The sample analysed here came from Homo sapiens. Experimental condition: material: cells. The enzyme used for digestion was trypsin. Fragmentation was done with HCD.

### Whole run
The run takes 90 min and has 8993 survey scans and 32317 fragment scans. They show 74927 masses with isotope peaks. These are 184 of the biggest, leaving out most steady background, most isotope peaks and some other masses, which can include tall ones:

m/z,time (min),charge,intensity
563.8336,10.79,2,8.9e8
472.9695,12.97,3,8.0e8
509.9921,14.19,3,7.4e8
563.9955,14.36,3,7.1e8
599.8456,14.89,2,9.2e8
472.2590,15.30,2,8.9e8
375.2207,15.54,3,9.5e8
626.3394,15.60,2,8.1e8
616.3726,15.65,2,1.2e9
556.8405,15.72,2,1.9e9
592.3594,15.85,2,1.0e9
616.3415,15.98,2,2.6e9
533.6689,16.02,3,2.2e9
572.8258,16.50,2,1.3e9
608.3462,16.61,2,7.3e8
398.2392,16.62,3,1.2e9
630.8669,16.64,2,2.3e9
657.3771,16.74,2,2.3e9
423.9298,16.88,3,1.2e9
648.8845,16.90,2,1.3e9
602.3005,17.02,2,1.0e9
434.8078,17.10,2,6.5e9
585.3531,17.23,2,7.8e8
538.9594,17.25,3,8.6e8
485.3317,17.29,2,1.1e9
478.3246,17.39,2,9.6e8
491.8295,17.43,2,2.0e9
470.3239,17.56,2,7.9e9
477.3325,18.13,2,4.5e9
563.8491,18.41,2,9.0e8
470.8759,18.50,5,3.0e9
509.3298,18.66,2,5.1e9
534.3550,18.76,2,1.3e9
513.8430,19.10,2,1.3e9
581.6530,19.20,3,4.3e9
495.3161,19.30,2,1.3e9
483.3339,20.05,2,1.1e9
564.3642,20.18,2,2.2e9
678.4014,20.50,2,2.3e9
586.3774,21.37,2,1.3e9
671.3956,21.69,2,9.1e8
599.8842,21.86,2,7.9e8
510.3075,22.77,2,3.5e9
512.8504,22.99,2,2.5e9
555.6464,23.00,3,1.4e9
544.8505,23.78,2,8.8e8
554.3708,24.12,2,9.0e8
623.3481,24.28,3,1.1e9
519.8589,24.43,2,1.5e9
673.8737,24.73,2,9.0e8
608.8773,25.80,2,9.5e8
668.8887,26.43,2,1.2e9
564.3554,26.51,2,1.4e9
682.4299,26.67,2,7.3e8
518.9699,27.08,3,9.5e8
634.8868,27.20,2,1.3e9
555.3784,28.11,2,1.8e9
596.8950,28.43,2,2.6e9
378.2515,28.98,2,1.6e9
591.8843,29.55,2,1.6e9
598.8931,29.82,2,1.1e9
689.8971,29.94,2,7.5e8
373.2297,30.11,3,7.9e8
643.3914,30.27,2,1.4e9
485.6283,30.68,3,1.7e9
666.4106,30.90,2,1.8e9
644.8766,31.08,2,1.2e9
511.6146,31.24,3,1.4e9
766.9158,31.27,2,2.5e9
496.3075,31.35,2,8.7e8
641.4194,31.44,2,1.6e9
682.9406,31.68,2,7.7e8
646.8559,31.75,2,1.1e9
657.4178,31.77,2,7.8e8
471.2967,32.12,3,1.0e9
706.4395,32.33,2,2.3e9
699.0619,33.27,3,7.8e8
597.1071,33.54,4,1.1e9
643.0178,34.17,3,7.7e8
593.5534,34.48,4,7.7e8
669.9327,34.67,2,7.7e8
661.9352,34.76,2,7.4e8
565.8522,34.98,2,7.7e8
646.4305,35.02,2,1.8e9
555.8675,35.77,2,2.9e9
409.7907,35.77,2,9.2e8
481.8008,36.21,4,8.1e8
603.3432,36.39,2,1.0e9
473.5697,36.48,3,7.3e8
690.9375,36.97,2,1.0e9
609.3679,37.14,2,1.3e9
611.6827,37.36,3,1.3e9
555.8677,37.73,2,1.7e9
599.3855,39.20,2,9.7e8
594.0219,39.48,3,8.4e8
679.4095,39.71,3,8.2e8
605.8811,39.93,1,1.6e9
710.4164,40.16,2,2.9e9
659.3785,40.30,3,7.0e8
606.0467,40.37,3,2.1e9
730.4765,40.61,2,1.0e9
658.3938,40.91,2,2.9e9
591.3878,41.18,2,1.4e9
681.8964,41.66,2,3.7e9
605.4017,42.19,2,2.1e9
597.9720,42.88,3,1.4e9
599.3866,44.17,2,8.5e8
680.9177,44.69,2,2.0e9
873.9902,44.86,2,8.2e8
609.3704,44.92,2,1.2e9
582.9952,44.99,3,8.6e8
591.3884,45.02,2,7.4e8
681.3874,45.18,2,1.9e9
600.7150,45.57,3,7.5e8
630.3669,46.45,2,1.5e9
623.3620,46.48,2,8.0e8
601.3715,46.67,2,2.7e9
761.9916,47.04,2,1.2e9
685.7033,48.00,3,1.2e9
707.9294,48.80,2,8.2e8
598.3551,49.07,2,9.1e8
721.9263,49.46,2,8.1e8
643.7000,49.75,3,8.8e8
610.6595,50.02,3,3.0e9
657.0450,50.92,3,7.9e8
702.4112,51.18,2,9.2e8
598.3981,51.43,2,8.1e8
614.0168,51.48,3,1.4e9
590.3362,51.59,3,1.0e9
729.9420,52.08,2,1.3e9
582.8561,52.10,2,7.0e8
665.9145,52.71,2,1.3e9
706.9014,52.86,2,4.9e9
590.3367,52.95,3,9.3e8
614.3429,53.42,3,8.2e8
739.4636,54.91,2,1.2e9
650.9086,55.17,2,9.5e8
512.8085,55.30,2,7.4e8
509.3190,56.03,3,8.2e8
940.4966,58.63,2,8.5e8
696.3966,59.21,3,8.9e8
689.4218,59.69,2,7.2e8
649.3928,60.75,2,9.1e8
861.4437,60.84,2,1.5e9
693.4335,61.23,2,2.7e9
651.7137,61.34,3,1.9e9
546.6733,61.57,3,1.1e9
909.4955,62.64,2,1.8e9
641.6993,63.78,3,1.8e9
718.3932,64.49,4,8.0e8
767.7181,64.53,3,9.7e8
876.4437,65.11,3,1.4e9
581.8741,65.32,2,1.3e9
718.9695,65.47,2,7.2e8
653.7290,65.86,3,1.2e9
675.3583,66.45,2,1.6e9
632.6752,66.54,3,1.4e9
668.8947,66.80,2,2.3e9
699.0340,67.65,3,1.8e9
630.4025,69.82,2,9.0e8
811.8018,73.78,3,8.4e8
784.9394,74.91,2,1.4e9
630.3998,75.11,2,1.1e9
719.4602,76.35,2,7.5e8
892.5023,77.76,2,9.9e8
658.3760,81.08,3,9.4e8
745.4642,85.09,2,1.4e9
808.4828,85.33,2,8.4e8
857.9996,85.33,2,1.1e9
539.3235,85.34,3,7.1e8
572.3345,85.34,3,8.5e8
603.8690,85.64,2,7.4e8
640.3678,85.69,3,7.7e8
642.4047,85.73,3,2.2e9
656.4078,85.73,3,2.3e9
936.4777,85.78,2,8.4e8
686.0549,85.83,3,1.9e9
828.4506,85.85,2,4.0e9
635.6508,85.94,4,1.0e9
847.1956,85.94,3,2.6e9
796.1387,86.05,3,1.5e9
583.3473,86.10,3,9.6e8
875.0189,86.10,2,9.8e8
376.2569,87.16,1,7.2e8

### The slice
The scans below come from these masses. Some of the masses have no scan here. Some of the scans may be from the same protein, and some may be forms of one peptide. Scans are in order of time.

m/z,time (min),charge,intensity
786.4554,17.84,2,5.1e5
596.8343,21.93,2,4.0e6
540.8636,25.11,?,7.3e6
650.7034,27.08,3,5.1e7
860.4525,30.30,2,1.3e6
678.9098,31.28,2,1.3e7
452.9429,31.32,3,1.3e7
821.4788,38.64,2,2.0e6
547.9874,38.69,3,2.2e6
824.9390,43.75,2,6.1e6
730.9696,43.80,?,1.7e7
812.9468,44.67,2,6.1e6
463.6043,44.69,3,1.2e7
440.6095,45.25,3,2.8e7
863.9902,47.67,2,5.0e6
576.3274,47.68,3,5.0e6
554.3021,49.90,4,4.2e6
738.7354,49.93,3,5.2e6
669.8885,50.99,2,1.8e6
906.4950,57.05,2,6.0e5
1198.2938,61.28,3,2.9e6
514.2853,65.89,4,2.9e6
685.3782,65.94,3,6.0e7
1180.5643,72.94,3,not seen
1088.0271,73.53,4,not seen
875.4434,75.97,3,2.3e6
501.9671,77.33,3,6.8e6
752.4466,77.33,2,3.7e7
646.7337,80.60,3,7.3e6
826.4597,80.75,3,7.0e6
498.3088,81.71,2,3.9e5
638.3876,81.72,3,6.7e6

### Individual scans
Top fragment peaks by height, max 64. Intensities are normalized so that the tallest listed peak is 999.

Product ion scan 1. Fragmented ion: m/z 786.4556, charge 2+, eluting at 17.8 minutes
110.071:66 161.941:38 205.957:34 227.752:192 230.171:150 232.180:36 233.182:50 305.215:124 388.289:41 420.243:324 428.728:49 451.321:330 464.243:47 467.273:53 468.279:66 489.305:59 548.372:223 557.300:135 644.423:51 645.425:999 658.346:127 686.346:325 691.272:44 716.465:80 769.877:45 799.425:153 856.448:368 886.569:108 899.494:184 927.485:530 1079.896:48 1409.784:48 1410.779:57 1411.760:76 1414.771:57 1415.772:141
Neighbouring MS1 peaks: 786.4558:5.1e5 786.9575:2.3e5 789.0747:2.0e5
Call: (tmtpro)-DHELGAPPK(tmtpro) - 0.99
Protein: Transcriptional adapter 3 (TADA3, O75528)
Assignments: 451.32 y1, 548.37 y2, 645.43 y3, 716.47 y4, 886.57 y6, 420.24 b1, 557.30 b2, 686.35 b3, 799.43 b4, 856.45 b5, 428.73 b5++, 927.49 b6, 464.24 b6++, 658.35 a3, 899.49 a6, 110.07 imm H, 305.22 whole tag

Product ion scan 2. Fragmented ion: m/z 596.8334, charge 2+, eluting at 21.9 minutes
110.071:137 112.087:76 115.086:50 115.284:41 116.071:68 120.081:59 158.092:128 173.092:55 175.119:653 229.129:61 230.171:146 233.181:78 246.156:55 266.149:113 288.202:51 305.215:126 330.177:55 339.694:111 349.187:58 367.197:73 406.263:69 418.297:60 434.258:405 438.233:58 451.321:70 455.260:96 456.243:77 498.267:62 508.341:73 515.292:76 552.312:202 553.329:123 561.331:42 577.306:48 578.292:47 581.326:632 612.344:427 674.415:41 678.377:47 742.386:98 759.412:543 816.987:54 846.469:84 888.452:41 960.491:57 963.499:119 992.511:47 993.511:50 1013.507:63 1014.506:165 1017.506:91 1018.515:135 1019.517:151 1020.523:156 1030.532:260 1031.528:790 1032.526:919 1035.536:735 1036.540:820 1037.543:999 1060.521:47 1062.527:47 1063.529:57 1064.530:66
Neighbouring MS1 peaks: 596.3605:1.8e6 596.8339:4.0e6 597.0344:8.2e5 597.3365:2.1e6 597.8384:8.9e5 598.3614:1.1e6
Call: (tmtpro)-EFPPATAR - 0.99
Protein: Proteasome inhibitor PI31 subunit (PSMF1, Q92530)
Assignments: 175.12 y1, 246.16 y2, 515.29 y5, 612.34 y6, 759.41 y7, 434.26 b1, 581.33 b2, 678.38 b3, 846.47 b5, 158.09 y1-NH3, 229.13 y2-NH3, 330.18 y3-NH3, 498.27 y5-NH3, 742.39 y7-NH3, 406.26 a1, 553.33 a2, 266.15 internal PPA, 367.20 internal PPAT, 438.23 internal PPATA, 112.09 imm R-NH3, 120.08 imm F, 305.22 whole tag

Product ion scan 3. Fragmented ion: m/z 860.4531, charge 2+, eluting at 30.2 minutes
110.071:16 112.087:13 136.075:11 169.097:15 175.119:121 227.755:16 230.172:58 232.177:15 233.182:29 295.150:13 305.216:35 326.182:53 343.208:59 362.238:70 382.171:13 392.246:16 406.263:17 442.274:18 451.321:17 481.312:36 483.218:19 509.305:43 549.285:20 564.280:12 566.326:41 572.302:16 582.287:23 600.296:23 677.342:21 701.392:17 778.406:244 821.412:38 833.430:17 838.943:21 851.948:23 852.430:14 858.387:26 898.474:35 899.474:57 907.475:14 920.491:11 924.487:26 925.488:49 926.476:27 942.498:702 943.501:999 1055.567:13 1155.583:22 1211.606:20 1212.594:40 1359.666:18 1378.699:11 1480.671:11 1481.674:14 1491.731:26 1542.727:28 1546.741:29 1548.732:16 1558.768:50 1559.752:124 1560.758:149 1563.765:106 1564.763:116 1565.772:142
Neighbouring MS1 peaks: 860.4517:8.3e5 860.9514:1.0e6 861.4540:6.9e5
Call: (tmtpro)-GFGPDPGSGTTVPAR - 0.99
Protein: Sentrin-specific protease 3 (SENP3, Q9H4L4)
Assignments: 175.12 y1, 343.21 y3, 442.27 y4, 701.39 y7, 942.50 y10, 1211.61 y13, 362.24 b1, 509.31 b2, 566.33 b3, 778.41 b5, 326.18 y3-NH3, 924.49 y10-H2O, 481.31 a2, 851.95 parent-NH3++, 112.09 imm R-NH3, 305.22 whole tag

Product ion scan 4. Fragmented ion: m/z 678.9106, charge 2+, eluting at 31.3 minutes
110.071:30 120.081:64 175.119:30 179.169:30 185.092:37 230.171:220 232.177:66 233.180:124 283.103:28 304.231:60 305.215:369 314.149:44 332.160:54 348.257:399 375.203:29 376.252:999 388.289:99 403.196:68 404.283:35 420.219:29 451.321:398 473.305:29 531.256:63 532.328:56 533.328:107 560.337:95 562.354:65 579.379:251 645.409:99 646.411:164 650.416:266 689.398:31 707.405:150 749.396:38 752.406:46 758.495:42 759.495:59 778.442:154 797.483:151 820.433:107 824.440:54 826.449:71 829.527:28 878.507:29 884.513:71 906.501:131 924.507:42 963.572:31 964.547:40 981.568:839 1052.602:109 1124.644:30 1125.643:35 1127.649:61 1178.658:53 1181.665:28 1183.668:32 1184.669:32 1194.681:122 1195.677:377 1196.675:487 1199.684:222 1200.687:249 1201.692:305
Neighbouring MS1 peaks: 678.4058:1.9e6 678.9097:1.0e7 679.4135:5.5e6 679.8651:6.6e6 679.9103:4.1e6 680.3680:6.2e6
Call: (tmtpro)-APSFAQK(tmtpro) - 0.99
Protein: Cyclin-G-associated kinase (GAK, O14976)
Assignments: 451.32 y1, 579.38 y2, 650.42 y3, 797.48 y4, 884.51 y5, 981.57 y6, 376.25 b1, 473.31 b2, 560.34 b3, 707.41 b4, 778.44 b5, 906.50 b6, 562.35 y2-NH3, 964.55 y6-NH3, 689.40 b4-H2O, 348.26 a1, 878.51 a6, 185.09 internal PS, 314.15 internal PSF-H2O, 332.16 internal PSF, 403.20 internal PSFA, 531.26 internal PSFAQ, 120.08 imm F, 305.22 whole tag

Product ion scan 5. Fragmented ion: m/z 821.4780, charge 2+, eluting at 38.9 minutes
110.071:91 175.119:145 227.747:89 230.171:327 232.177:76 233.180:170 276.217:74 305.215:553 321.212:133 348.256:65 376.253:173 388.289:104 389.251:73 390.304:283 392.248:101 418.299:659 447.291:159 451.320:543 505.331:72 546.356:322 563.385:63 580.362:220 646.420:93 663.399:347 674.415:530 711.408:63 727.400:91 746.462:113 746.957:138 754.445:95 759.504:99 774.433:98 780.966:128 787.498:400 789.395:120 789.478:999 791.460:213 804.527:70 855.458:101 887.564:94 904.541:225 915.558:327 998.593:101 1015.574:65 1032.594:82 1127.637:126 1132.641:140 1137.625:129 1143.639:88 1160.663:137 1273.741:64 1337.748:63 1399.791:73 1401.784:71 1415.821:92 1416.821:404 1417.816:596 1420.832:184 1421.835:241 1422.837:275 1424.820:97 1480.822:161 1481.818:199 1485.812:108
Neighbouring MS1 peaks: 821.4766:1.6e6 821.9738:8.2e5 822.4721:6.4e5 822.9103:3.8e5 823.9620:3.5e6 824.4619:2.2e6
Call: (tmtpro)-LQQLQM(ox)EK(tmtpro) - 0.99
Protein: Isoform 3 of Transcriptional coactivator YAP1 (YAP1, P46937-3) (or a close relative)
Assignments: 451.32 y1, 580.36 y2, 727.40 y3, 855.46 y4, 418.30 b1, 546.36 b2, 674.42 b3, 787.50 b4, 915.56 b5, 663.40 y3-CH4SO, 791.46 y4-CH4SO, 904.54 y5-CH4SO, 1032.59 y6-CH4SO, 1160.66 y7-CH4SO, 998.59 b6-CH4SO, 1127.64 b7-CH4SO, 390.30 a1, 646.42 a3, 759.50 a4, 887.56 a5, 789.48 parent-CH4SO++, 305.22 whole tag

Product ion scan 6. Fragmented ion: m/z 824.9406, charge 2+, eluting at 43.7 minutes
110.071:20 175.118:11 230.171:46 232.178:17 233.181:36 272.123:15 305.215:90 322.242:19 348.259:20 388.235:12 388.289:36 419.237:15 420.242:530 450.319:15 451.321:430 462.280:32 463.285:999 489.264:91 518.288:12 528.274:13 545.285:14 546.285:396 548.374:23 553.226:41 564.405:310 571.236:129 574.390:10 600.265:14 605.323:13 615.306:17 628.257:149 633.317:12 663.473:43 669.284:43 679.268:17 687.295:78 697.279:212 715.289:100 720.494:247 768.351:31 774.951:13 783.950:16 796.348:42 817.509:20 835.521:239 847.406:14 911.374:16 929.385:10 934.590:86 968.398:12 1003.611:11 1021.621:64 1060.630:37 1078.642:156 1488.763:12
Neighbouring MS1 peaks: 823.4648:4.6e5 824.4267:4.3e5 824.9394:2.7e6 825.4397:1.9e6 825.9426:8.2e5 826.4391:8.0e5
Call: (tmtpro)-DC(triox)GSVDGVIK(tmtpro) - 0.90
Protein: NPC intracellular cholesterol transporter 2 (NPC2, P61916)
Assignments: 451.32 y1, 564.41 y2, 663.47 y3, 720.49 y4, 835.52 y5, 934.59 y6, 1021.62 y7, 1078.64 y8, 420.24 b1, 571.24 b2, 628.26 b3, 715.29 b4, 929.39 b6, 817.51 y5-H2O, 1003.61 y7-H2O, 1060.63 y8-H2O, 553.23 b2-H2O, 697.28 b4-H2O, 796.35 b5-H2O, 911.37 b6-H2O, 968.40 b7-H2O, 600.27 a3, 687.30 a4, 272.12 internal VDG, 305.22 whole tag

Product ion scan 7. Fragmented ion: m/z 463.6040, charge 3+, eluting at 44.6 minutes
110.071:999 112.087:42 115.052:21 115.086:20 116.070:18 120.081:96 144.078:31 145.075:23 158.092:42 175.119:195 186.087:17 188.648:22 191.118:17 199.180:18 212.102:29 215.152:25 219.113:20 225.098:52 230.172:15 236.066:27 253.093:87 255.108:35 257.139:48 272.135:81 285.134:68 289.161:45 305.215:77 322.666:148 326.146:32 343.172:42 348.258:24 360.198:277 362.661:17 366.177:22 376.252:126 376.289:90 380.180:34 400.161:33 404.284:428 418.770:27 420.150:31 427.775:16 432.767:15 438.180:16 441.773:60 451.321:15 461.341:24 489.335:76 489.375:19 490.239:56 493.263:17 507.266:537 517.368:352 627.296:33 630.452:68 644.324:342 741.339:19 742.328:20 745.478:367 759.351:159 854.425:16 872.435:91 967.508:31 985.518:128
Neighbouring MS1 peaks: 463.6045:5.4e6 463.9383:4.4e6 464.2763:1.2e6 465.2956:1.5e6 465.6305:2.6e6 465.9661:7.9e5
Call: (tmtpro)-VLLDHFANR - 0.99
Protein: Neurogenic locus notch homolog protein 1 (NOTCH1, P46531)
Assignments: 175.12 y1, 289.16 y2, 360.20 y3, 507.27 y4, 644.32 y5, 322.67 y5++, 759.35 y6, 380.18 y6++, 872.44 y7, 985.52 y8, 493.26 y8++, 404.28 b1, 517.37 b2, 630.45 b3, 745.48 b4, 441.77 b5++, 158.09 y1-NH3, 272.14 y2-NH3, 343.17 y3-NH3, 490.24 y4-NH3, 627.30 y5-NH3, 741.34 y6-H2O, 742.33 y6-NH3, 854.43 y7-H2O, 967.51 y8-H2O, 432.77 b5-H2O++, 376.29 a1, 489.38 a2, 186.09 internal AN, 191.12 internal FA-CO, 219.11 internal FA, 225.10 internal DH-CO, 253.09 internal DH, 257.14 internal HF-CO, 285.13 internal HF, 366.18 internal LDH, 400.16 internal DHF, 110.07 imm H, 112.09 imm R-NH3, 120.08 imm F, 305.22 whole tag

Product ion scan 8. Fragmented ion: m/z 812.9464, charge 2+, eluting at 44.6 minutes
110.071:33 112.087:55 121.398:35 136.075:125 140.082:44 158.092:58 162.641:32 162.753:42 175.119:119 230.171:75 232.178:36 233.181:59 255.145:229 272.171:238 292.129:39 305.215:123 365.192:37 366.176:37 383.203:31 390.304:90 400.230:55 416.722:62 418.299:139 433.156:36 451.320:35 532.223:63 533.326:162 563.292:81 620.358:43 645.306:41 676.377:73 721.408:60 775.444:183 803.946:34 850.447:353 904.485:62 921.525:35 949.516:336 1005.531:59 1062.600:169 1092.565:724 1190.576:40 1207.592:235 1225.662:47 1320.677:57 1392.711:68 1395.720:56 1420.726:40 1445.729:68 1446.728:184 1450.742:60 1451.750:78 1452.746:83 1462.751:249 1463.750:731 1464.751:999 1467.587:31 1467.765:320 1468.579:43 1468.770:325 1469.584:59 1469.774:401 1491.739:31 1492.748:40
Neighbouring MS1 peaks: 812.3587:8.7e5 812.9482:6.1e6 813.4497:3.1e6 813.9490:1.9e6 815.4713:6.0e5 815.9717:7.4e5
Call: (tmtpro)-IDSTEVIYQPR - 0.99
Protein: Serine/threonine-protein kinase STK11 (STK11, Q15831)
Assignments: 175.12 y1, 272.17 y2, 400.23 y3, 563.29 y4, 676.38 y5, 775.44 y6, 904.49 y7, 1005.53 y8, 1092.57 y9, 1207.59 y10, 418.30 b1, 533.33 b2, 620.36 b3, 721.41 b4, 850.45 b5, 949.52 b6, 1062.60 b7, 1225.66 b8, 158.09 y1-NH3, 255.15 y2-NH3, 383.20 y3-NH3, 1190.58 y10-NH3, 390.30 a1, 921.53 a6, 803.95 parent-H2O++, 292.13 internal YQ, 433.16 internal DSTE, 112.09 imm R-NH3, 136.08 imm Y, 305.22 whole tag

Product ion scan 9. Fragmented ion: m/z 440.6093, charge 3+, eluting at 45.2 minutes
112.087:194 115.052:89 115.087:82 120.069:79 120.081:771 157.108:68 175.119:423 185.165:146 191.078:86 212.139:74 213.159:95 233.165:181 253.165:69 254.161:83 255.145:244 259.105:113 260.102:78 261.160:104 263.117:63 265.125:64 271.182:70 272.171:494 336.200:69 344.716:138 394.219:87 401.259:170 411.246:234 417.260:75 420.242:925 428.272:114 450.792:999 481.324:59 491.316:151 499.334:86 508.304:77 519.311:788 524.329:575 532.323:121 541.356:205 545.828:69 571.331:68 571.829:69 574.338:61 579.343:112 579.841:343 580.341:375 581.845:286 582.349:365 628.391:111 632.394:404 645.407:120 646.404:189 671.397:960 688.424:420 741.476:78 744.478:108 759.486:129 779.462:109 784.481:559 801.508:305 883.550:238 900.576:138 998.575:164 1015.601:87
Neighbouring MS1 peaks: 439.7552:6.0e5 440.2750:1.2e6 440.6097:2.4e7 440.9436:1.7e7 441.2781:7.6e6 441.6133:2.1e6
Call: (tmtpro)-DVLFIRPR - 0.99
Protein: Protein Jade-3 (JADE3, Q92613)
Assignments: 175.12 y1, 272.17 y2, 428.27 y3, 541.36 y4, 271.18 y4++, 688.42 y5, 344.72 y5++, 801.51 y6, 401.26 y6++, 900.58 y7, 450.79 y7++, 420.24 b1, 519.31 b2, 632.39 b3, 779.46 b4, 157.11 y1-H2O, 254.16 y2-H2O, 255.15 y2-NH3, 411.25 y3-NH3, 524.33 y4-NH3, 671.40 y5-NH3, 336.20 y5-NH3++, 784.48 y6-NH3, 883.55 y7-NH3, 491.32 a2, 185.17 internal VL-CO, 213.16 internal VL, 233.17 internal LF-CO, 261.16 internal LF, 417.26 internal FIR, 112.09 imm R-NH3, 120.08 imm F

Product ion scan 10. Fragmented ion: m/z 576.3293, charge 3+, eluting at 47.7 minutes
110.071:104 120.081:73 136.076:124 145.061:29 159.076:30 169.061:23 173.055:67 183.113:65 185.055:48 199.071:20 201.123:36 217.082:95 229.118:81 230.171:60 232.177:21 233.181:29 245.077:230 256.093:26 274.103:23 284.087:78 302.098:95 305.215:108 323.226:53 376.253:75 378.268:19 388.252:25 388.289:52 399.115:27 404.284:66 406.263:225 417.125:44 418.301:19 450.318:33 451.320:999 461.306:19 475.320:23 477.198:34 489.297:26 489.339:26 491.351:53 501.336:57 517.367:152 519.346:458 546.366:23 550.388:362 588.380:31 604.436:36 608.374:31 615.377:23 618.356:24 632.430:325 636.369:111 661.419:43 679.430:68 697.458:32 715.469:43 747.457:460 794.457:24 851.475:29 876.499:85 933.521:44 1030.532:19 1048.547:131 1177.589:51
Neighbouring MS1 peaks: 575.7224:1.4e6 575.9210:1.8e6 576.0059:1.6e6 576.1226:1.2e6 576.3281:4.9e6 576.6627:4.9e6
Call: (tmtpro)-TILDEGDEVK(tmtpro) - 0.99
Protein: Protein Jade-3 (JADE3, Q92613)
Assignments: 451.32 y1, 550.39 y2, 679.43 y3, 794.46 y4, 851.48 y5, 406.26 b1, 519.35 b2, 632.43 b3, 747.46 b4, 876.50 b5, 933.52 b6, 1048.55 b7, 1177.59 b8, 661.42 y3-H2O, 501.34 b2-H2O, 1030.53 b7-H2O, 378.27 a1, 491.35 a2, 604.44 a3, 145.06 internal GD-CO, 173.06 internal GD, 201.12 internal LD-CO, 217.08 internal DE-CO, 229.12 internal LD, 245.08 internal DE, 284.09 internal DEG-H2O, 302.10 internal DEG, 417.13 internal DEGD, 305.22 whole tag

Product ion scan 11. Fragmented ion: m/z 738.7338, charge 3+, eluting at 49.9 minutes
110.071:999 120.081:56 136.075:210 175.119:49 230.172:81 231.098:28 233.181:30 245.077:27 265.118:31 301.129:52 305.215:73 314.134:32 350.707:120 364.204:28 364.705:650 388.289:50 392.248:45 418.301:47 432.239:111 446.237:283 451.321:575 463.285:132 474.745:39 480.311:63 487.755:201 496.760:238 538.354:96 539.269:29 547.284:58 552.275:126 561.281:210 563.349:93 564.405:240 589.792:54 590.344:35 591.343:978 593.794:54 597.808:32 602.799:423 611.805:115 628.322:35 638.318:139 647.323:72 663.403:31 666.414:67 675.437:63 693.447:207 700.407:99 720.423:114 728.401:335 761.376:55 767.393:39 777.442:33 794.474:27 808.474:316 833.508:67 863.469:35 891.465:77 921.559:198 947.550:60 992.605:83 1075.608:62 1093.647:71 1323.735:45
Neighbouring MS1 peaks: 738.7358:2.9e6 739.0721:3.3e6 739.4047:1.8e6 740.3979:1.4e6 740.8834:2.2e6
Call: (tmtpro)-SAQHYTETALDEIK(tmtpro) - 0.99
Protein: SRSF protein kinase 2 (SRPK2, P78362)
Assignments: 451.32 y1, 564.41 y2, 693.45 y3, 808.47 y4, 921.56 y5, 1093.65 y7, 1323.74 y9, 392.25 b1, 463.29 b2, 591.34 b3, 728.40 b4, 364.71 b4++, 891.47 b5, 446.24 b5++, 496.76 b6++, 561.28 b7++, 611.81 b8++, 647.32 b9++, 761.38 b11++, 675.44 y3-H2O, 487.76 b6-H2O++, 552.28 b7-H2O++, 602.80 b8-H2O++, 638.32 b9-H2O++, 563.35 a3, 700.41 a4, 863.47 a5, 231.10 internal TE, 245.08 internal DE, 265.12 internal YT, 301.13 internal HY, 110.07 imm H, 136.08 imm Y, 305.22 whole tag

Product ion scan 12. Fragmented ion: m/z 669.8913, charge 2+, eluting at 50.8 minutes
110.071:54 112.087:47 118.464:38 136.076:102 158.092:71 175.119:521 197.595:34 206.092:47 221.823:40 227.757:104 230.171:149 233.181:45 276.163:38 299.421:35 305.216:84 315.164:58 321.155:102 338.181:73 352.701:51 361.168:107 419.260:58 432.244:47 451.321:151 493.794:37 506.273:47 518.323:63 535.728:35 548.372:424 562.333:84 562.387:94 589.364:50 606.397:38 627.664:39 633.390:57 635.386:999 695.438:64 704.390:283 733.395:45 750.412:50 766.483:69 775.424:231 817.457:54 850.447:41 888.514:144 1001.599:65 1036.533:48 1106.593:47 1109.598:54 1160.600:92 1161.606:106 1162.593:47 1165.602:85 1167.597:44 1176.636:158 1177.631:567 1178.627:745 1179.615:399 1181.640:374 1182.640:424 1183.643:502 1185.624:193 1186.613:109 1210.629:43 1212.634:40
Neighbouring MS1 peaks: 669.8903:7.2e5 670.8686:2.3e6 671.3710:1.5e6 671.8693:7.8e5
Call: (tmtpro)-GGVADALLYR - 0.99
Protein: Cytochrome c oxidase subunit 7A2, mitochondrial (COX7A2, P14406)
Assignments: 175.12 y1, 338.18 y2, 635.39 y5, 750.41 y6, 419.26 b2, 518.32 b3, 589.36 b4, 704.39 b5, 775.42 b6, 888.51 b7, 1001.60 b8, 158.09 y1-NH3, 321.16 y2-NH3, 733.40 y6-NH3, 112.09 imm R-NH3, 136.08 imm Y, 305.22 whole tag

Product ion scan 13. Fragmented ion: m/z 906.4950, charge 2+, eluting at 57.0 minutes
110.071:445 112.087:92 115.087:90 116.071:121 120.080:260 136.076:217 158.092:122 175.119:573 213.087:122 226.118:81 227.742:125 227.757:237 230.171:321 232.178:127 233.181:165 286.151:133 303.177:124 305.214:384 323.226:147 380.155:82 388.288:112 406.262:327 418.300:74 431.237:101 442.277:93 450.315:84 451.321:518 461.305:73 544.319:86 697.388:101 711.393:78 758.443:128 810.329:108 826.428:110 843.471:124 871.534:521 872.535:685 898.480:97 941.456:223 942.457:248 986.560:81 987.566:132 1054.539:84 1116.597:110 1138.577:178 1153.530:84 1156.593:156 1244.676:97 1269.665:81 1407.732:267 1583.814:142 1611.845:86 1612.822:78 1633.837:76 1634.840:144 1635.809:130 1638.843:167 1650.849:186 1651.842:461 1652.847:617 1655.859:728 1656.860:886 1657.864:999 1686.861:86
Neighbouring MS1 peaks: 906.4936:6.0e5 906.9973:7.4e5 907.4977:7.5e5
Call: (tmtpro)-TYQEDLTLLQQR - 0.99
Protein: Pericentrin (PCNT, O95613)
Assignments: 175.12 y1, 303.18 y2, 431.24 y3, 544.32 y4, 758.44 y6, 871.53 y7, 986.56 y8, 406.26 b1, 697.39 b3, 826.43 b4, 941.46 b5, 1054.54 b6, 158.09 y1-NH3, 286.15 y2-NH3, 112.09 imm R-NH3, 136.08 imm Y, 305.21 whole tag, 942.46 b5 isotope

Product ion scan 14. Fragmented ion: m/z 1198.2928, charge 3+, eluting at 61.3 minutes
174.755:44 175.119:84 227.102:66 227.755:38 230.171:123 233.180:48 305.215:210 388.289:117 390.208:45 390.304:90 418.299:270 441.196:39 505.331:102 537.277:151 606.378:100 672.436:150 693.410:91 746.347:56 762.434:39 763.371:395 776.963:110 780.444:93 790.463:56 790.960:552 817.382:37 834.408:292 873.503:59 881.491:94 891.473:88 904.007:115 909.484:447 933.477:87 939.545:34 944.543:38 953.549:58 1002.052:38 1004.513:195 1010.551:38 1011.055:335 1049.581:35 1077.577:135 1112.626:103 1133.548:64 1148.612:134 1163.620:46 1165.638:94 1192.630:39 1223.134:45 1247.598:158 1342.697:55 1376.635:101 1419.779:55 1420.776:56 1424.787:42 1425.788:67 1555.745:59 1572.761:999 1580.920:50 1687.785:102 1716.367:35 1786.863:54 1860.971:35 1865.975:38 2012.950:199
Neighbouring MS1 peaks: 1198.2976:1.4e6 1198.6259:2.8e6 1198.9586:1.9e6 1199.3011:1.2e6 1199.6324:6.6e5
Call: (tmtpro)-LSTSSEPAAK(tmtpro)PEVDPVENEAVAPEFTNR - 0.99
Protein: Large ribosomal subunit protein uL18m (MRPL18, Q9H0U6)
Assignments: 175.12 y1, 390.21 y3, 537.28 y4, 763.37 y6, 834.41 y7, 933.48 y8, 1004.51 y9, 1133.55 y10, 1247.60 y11, 1376.64 y12, 1572.76 y14, 1687.79 y15, 1786.86 y16, 2012.95 y18, 1223.13 y19++, 1342.70 y22++, 418.30 b1, 505.33 b2, 606.38 b3, 693.41 b4, 780.44 b5, 909.48 b6, 1077.58 b8, 1148.61 b9, 1580.92 b10, 790.96 b10++, 904.01 b12++, 953.55 b13++, 1011.06 b14++, 746.35 y6-NH3, 817.38 y7-NH3, 1555.75 y14-NH3, 762.43 b5-H2O, 891.47 b6-H2O, 944.54 b13-H2O++, 1002.05 b14-H2O++, 390.30 a1, 881.49 a6, 1049.58 a8, 1192.63 parent-NH3+++, 227.10 internal EP, 441.20 internal PEVD, 672.44 internal PAAK(tmtpro), 305.22 whole tag

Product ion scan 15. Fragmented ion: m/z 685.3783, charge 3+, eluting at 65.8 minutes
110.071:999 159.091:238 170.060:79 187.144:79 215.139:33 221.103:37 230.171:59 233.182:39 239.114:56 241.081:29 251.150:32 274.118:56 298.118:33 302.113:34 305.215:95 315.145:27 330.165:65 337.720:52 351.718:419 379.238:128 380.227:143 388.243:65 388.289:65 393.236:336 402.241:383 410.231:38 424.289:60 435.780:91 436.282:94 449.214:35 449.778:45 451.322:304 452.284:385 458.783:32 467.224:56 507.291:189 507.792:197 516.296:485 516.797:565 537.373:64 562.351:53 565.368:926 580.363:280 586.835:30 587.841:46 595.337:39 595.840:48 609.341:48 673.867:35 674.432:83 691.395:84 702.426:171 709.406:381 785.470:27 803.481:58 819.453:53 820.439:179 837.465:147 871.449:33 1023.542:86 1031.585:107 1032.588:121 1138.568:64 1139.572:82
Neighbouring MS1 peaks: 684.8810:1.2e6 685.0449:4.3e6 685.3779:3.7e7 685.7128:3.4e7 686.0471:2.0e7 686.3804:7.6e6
Call: (tmtpro)-FLHTLDWQEEK(tmtpro) - 0.99
Protein: Cyclin-G-associated kinase (GAK, O14976)
Assignments: 451.32 y1, 580.36 y2, 709.41 y3, 837.47 y4, 1023.54 y5, 1138.57 y6, 452.28 b1, 565.37 b2, 702.43 b3, 351.72 b3++, 803.48 b4, 402.24 b4++, 458.78 b5++, 1031.59 b6, 516.30 b6++, 609.34 b7++, 562.35 y2-H2O, 691.40 y3-H2O, 819.45 y4-H2O, 820.44 y4-NH3, 410.23 y4-H2O++, 785.47 b4-H2O, 393.24 b4-H2O++, 449.78 b5-H2O++, 507.29 b6-H2O++, 424.29 a1, 537.37 a2, 674.43 a3, 187.14 internal TL-CO, 215.14 internal TL, 221.10 internal HT-H2O, 239.11 internal HT, 251.15 internal LH, 274.12 internal DW-CO, 302.11 internal DW, 315.15 internal WQ, 330.17 internal TLD, 467.22 internal HTLD, 110.07 imm H, 159.09 imm W, 305.22 whole tag, 507.79 b6-H2O++ isotope, 516.80 b6++ isotope, 1032.59 b6 isotope, 1139.57 y6 isotope

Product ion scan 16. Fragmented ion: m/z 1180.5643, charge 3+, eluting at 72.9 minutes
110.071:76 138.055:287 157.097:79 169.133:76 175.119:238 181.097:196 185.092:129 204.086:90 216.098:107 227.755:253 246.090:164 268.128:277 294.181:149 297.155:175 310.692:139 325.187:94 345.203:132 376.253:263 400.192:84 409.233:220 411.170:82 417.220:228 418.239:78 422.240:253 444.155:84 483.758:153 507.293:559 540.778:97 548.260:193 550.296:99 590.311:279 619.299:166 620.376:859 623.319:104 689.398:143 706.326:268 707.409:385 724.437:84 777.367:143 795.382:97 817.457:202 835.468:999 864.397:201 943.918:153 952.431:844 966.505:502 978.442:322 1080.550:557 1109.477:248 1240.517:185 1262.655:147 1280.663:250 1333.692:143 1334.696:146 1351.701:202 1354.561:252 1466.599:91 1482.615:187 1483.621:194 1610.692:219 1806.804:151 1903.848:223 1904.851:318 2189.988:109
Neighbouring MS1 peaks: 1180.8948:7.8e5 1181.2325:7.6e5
Call: (tmtpro)-AMLSQMNVTAPTSPPVQQNMMNSASAMNQR - 0.99
Protein: Isoform 3 of Transcriptional coactivator YAP1 (YAP1, P46937-3)
Assignments: 175.12 y1, 417.22 y3, 548.26 y4, 619.30 y5, 706.33 y6, 777.37 y7, 864.40 y8, 978.44 y9, 1109.48 y10, 1240.52 y11, 1354.56 y12, 1482.62 y13, 1610.69 y14, 1806.80 y16, 1903.85 y17, 952.43 y17++, 376.25 b1, 507.29 b2, 620.38 b3, 707.41 b4, 835.47 b5, 966.51 b6, 1080.55 b7, 1280.66 b9, 1351.70 b10, 400.19 y3-NH3, 943.92 y17-NH3++, 689.40 b4-H2O, 817.46 b5-H2O, 1262.66 b9-H2O, 1333.69 b10-H2O, 157.10 internal SP-CO, 185.09 internal SP, 216.10 internal SQ, 246.09 internal MN, 294.18 internal PPV, 325.19 internal PVQ, 422.24 internal PPVQ, 550.30 internal PPVQQ, 1334.70 b10-H2O isotope, 1483.62 y13 isotope, 1904.85 y17 isotope

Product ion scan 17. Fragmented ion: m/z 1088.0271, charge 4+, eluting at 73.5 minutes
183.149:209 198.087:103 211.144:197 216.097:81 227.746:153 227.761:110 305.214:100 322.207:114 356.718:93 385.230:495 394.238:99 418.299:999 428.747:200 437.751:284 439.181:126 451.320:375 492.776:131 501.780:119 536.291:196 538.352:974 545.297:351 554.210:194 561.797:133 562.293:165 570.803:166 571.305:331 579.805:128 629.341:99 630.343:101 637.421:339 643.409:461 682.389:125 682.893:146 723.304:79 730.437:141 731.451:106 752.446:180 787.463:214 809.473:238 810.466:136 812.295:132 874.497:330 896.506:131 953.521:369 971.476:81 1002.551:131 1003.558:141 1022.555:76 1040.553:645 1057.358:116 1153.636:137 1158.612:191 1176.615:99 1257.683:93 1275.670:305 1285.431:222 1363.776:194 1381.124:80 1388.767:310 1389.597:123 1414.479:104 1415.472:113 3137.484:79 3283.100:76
Call: (tmtpro)-LPQSGSQSSVIPSPPEDDEEEDNDEPLLSGSGDVSK(tmtpro) - 0.99
Protein: Rab GTPase-activating protein 1 (RABGAP1, Q9Y3P9)
Assignments: 451.32 y1, 538.35 y2, 637.42 y3, 752.45 y4, 809.47 y5, 896.51 y6, 953.52 y7, 1040.55 y8, 1153.64 y9, 1363.78 y11, 682.39 y11++, 418.30 b1, 643.41 b3, 730.44 b4, 787.46 b5, 874.50 b6, 1002.55 b7, 1176.62 b9, 1388.77 b11, 1158.61 b9-H2O, 1257.68 b10-H2O, 183.15 internal IP-CO, 198.09 internal QS-H2O, 211.14 internal IP, 216.10 internal QS, 439.18 internal PPED, 554.21 internal PPEDD, 305.21 whole tag, 682.89 y11++ isotope, 1003.56 b7 isotope

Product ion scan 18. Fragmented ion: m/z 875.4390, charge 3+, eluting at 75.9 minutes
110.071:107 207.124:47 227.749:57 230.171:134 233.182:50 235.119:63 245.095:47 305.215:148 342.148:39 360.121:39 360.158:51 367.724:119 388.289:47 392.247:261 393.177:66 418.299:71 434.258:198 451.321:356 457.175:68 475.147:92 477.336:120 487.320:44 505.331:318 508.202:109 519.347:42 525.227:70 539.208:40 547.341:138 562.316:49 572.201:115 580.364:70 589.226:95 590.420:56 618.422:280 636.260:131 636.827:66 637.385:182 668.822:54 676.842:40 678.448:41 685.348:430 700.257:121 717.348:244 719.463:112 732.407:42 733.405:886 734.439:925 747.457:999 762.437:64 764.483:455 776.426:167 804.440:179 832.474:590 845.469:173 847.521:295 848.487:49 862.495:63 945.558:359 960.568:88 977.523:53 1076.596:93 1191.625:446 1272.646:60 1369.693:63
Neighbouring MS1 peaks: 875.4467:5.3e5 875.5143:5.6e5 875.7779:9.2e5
Call: (tmtpro)-ELADVLMDPPM(ox)DDQPGEK(tmtpro) - 0.99
Protein: Rab GTPase-activating protein 1 (RABGAP1, Q9Y3P9)
Assignments: 451.32 y1, 580.36 y2, 637.39 y3, 734.44 y4, 367.72 y4++, 862.50 y5, 977.52 y6, 668.82 y9++, 717.35 y10++, 434.26 b1, 547.34 b2, 733.41 b4, 832.47 b5, 945.56 b6, 1076.60 b7, 1191.63 b8, 845.47 y5-NH3, 1272.65 y9-CH4SO, 636.83 y9-CH4SO++, 1369.69 y10-CH4SO, 685.35 y10-CH4SO++, 519.35 a2, 245.10 internal PM(ox), 342.15 internal PPM(ox), 360.12 internal PM(ox)D, 360.16 internal LMD, 457.18 internal DPPM(ox), 475.15 internal PM(ox)DD, 572.20 internal PPM(ox)DD, 700.26 internal PPM(ox)DDQ, 305.22 whole tag

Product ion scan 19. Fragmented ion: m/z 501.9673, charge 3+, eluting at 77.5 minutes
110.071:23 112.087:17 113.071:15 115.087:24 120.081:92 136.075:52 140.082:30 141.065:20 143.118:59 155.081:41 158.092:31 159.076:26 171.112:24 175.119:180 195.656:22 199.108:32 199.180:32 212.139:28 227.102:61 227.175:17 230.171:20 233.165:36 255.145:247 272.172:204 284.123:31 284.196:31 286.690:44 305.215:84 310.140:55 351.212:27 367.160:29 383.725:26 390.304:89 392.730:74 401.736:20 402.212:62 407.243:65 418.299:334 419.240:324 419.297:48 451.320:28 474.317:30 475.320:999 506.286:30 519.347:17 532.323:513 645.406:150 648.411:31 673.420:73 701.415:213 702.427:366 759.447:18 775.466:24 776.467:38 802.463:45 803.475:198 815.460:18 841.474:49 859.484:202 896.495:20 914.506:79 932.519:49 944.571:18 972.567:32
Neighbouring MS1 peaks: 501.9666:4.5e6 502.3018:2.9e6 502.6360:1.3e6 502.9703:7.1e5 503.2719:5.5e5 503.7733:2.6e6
Call: (tmtpro)-LGPETGLLFPR - 0.99
Protein: Methionine--tRNA ligase, mitochondrial (MARS2, Q96GW9)
Assignments: 175.12 y1, 272.17 y2, 419.24 y3, 532.32 y4, 645.41 y5, 702.43 y6, 803.48 y7, 932.52 y8, 418.30 b1, 475.32 b2, 701.42 b4, 802.46 b5, 859.48 b6, 972.57 b7, 158.09 y1-NH3, 255.15 y2-NH3, 402.21 y3-NH3, 914.51 y8-H2O, 506.29 y9-H2O++, 841.47 b6-H2O, 390.30 a1, 673.42 a4, 944.57 a7, 141.07 internal TG-H2O, 143.12 internal GL-CO, 155.08 internal GP, 159.08 internal TG, 171.11 internal GL, 199.11 internal PE-CO, 199.18 internal LL-CO, 227.10 internal PE, 227.18 internal LL, 284.12 internal GPE, 284.20 internal GLL, 112.09 imm R-NH3, 120.08 imm F, 305.22 whole tag

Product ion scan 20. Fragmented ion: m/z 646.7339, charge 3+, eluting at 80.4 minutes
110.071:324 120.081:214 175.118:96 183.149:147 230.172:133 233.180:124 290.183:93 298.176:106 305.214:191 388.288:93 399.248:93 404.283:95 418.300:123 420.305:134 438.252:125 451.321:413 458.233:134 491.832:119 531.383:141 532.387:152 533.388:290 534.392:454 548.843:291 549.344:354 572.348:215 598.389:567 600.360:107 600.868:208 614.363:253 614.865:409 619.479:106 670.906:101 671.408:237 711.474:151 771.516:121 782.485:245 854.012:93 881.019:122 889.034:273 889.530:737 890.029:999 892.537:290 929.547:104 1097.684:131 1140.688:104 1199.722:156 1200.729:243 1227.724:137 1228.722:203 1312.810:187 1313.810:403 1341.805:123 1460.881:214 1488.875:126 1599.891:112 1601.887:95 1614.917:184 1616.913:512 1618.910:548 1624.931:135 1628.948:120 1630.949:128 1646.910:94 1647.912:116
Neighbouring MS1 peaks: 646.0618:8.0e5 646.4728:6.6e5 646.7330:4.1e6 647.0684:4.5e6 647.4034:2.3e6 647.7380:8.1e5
Call: (tmtpro)-QRPIPLSMIFK(tmtpro) - 0.99
Protein: RelA-associated inhibitor (PPP1R13L, Q8WUF5)
Assignments: 451.32 y1, 598.39 y2, 711.47 y3, 929.55 y5, 548.84 b7++, 1227.72 b8, 614.36 b8++, 670.91 b9++, 572.35 b2-NH3, 782.49 b4-NH3, 1199.72 a8, 298.18 internal PLS, 120.08 imm F, 305.21 whole tag, 549.34 b7++ isotope, 1228.72 b8 isotope

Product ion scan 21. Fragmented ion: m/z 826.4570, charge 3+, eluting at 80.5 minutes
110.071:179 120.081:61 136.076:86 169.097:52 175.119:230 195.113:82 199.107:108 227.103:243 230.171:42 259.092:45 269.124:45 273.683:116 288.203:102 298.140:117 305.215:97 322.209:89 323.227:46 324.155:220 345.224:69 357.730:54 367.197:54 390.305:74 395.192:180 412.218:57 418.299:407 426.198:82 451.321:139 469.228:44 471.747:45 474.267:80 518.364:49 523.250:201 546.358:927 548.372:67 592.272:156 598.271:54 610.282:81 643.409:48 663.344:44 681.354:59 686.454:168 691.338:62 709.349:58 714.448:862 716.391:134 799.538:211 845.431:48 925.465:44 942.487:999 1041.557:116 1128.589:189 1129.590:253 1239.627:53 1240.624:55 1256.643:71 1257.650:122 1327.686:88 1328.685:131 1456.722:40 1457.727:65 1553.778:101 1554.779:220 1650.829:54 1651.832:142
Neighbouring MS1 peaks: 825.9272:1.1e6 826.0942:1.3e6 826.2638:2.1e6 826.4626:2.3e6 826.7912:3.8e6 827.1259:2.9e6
Call: (tmtpro)-LQPALPPEAQSVPELEEVAR - 0.99
Protein: RelA-associated inhibitor (PPP1R13L, Q8WUF5)
Assignments: 175.12 y1, 345.22 y3, 474.27 y4, 716.39 y6, 845.43 y7, 942.49 y8, 471.75 y8++, 1041.56 y9, 1128.59 y10, 1256.64 y11, 1327.69 y12, 1456.72 y13, 1553.78 y14, 1650.83 y15, 418.30 b1, 546.36 b2, 643.41 b3, 714.45 b4, 925.47 y8-NH3, 1239.63 y11-NH3, 390.31 a1, 518.36 a2, 686.45 a4, 169.10 internal PA, 195.11 internal PP, 199.11 internal PE-CO, 227.10 internal PE, 259.09 internal EE, 298.14 internal PEA, 324.16 internal PPE, 395.19 internal PPEA, 412.22 internal QSVP, 426.20 internal PEAQ, 469.23 internal PELE, 523.25 internal PPEAQ, 598.27 internal PELEE, 610.28 internal PPEAQS, 305.22 whole tag, 1129.59 y10 isotope, 1240.62 y11-NH3 isotope, 1328.69 y12 isotope, 1457.73 y13 isotope

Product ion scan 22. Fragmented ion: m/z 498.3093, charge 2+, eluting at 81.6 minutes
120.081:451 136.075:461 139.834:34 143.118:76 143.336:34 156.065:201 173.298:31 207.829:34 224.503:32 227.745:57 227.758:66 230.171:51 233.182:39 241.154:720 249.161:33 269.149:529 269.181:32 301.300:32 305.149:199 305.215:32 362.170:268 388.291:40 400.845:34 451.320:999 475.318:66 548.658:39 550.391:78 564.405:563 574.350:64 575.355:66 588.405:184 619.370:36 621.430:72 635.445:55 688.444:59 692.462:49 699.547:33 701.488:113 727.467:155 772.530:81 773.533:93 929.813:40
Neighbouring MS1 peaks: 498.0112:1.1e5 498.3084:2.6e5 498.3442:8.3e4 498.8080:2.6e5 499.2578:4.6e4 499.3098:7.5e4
Call: no reliable match

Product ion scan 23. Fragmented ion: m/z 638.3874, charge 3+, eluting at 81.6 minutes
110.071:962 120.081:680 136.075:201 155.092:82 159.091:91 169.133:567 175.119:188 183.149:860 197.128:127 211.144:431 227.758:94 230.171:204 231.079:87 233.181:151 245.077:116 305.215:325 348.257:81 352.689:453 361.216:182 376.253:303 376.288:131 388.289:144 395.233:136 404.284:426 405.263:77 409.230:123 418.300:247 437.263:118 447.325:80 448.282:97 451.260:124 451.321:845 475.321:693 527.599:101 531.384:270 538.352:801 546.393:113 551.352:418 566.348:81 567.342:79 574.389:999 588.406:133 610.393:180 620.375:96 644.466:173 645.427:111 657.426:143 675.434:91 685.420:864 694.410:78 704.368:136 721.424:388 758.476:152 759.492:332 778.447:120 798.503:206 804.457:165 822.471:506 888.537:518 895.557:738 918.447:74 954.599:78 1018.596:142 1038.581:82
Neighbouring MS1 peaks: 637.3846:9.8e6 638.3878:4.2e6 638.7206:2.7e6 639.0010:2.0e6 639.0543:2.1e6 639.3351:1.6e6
Call: (tmtpro)-AVVM(ox)TPVPLFSK(tmtpro) - 0.99
Protein: Cyclin-G-associated kinase (GAK, O14976)
Assignments: 451.32 y1, 538.35 y2, 685.42 y3, 798.50 y4, 895.56 y5, 448.28 y5++, 376.25 b1, 475.32 b2, 574.39 b3, 721.42 b4, 822.47 b5, 1018.60 b7, 657.43 b4-CH4SO, 758.48 b5-CH4SO, 804.46 b5-H2O, 954.60 b7-CH4SO, 348.26 a1, 447.33 a2, 546.39 a3, 169.13 internal PV-CO, 183.15 internal PL-CO, 197.13 internal PV, 211.14 internal PL, 120.08 imm F, 305.22 whole tag

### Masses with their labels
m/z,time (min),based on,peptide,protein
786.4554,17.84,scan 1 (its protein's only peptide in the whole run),(tmtpro)-DHELGAPPK(tmtpro),TADA3 (rests on one peptide)
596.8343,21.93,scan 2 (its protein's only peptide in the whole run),(tmtpro)-EFPPATAR,PSMF1 (rests on one peptide)
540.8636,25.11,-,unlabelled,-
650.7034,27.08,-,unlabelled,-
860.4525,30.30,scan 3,(tmtpro)-GFGPDPGSGTTVPAR,SENP3
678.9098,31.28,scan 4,(tmtpro)-APSFAQK(tmtpro),GAK
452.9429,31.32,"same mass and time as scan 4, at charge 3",(tmtpro)-APSFAQK(tmtpro),GAK
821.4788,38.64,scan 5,(tmtpro)-LQQLQM(ox)EK(tmtpro),YAP1 (or a close relative)
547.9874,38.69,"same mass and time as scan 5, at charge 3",(tmtpro)-LQQLQM(ox)EK(tmtpro),YAP1 (or a close relative)
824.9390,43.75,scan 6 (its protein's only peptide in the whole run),(tmtpro)-DC(triox)GSVDGVIK(tmtpro),NPC2 (rests on one peptide)
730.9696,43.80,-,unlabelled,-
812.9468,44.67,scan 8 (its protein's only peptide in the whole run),(tmtpro)-IDSTEVIYQPR,STK11 (rests on one peptide)
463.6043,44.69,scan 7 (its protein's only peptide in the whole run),(tmtpro)-VLLDHFANR,NOTCH1 (rests on one peptide)
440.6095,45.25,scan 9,(tmtpro)-DVLFIRPR,JADE3
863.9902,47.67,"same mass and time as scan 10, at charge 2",(tmtpro)-TILDEGDEVK(tmtpro),JADE3
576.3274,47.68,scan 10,(tmtpro)-TILDEGDEVK(tmtpro),JADE3
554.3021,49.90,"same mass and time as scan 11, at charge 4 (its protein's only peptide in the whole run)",(tmtpro)-SAQHYTETALDEIK(tmtpro),SRPK2 (rests on one peptide)
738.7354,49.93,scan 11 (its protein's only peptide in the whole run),(tmtpro)-SAQHYTETALDEIK(tmtpro),SRPK2 (rests on one peptide)
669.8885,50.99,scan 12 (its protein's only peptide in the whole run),(tmtpro)-GGVADALLYR,COX7A2 (rests on one peptide)
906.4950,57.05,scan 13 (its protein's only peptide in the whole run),(tmtpro)-TYQEDLTLLQQR,PCNT (rests on one peptide)
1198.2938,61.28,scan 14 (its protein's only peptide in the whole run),(tmtpro)-LSTSSEPAAK(tmtpro)PEVDPVENEAVAPEFTNR,MRPL18 (rests on one peptide)
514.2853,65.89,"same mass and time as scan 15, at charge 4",(tmtpro)-FLHTLDWQEEK(tmtpro),GAK
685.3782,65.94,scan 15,(tmtpro)-FLHTLDWQEEK(tmtpro),GAK
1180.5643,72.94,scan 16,(tmtpro)-AMLSQMNVTAPTSPPVQQNMMNSASAMNQR,YAP1
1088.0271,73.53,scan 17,(tmtpro)-LPQSGSQSSVIPSPPEDDEEEDNDEPLLSGSGDVSK(tmtpro),RABGAP1
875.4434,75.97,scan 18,(tmtpro)-ELADVLMDPPM(ox)DDQPGEK(tmtpro),RABGAP1
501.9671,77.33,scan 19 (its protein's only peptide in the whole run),(tmtpro)-LGPETGLLFPR,MARS2 (rests on one peptide)
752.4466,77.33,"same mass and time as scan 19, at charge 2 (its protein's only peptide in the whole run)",(tmtpro)-LGPETGLLFPR,MARS2 (rests on one peptide)
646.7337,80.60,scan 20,(tmtpro)-QRPIPLSMIFK(tmtpro),PPP1R13L
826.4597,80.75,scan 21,(tmtpro)-LQPALPPEAQSVPELEEVAR,PPP1R13L
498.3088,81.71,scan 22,unlabelled,-
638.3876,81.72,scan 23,(tmtpro)-AVVM(ox)TPVPLFSK(tmtpro),GAK

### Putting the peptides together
- Scans 4, 15 and 23: 3 peptides of Cyclin-G-associated kinase (GAK, O14976). These scans cover residues 579-590, 791-801 and 1166-1172 of its 1311 residues.
- Scans 5 and 16: 2 peptides of Isoform 3 of Transcriptional coactivator YAP1 (YAP1, P46937-3). These scans cover residues 205-234 and 270-277 of its 454 residues. 1 of the peptides could also come from a close relative.
- Scans 9 and 10: 2 peptides of Protein Jade-3 (JADE3, Q92613). These scans cover residues 103-110 and 348-357 of its 823 residues.
- Scans 17 and 18: 2 peptides of Rab GTPase-activating protein 1 (RABGAP1, Q9Y3P9). These scans cover residues 63-80 and 496-531 of its 1069 residues.
- Scans 20 and 21: 2 peptides of RelA-associated inhibitor (PPP1R13L, Q8WUF5). These scans cover residues 367-377 and 493-512 of its 828 residues.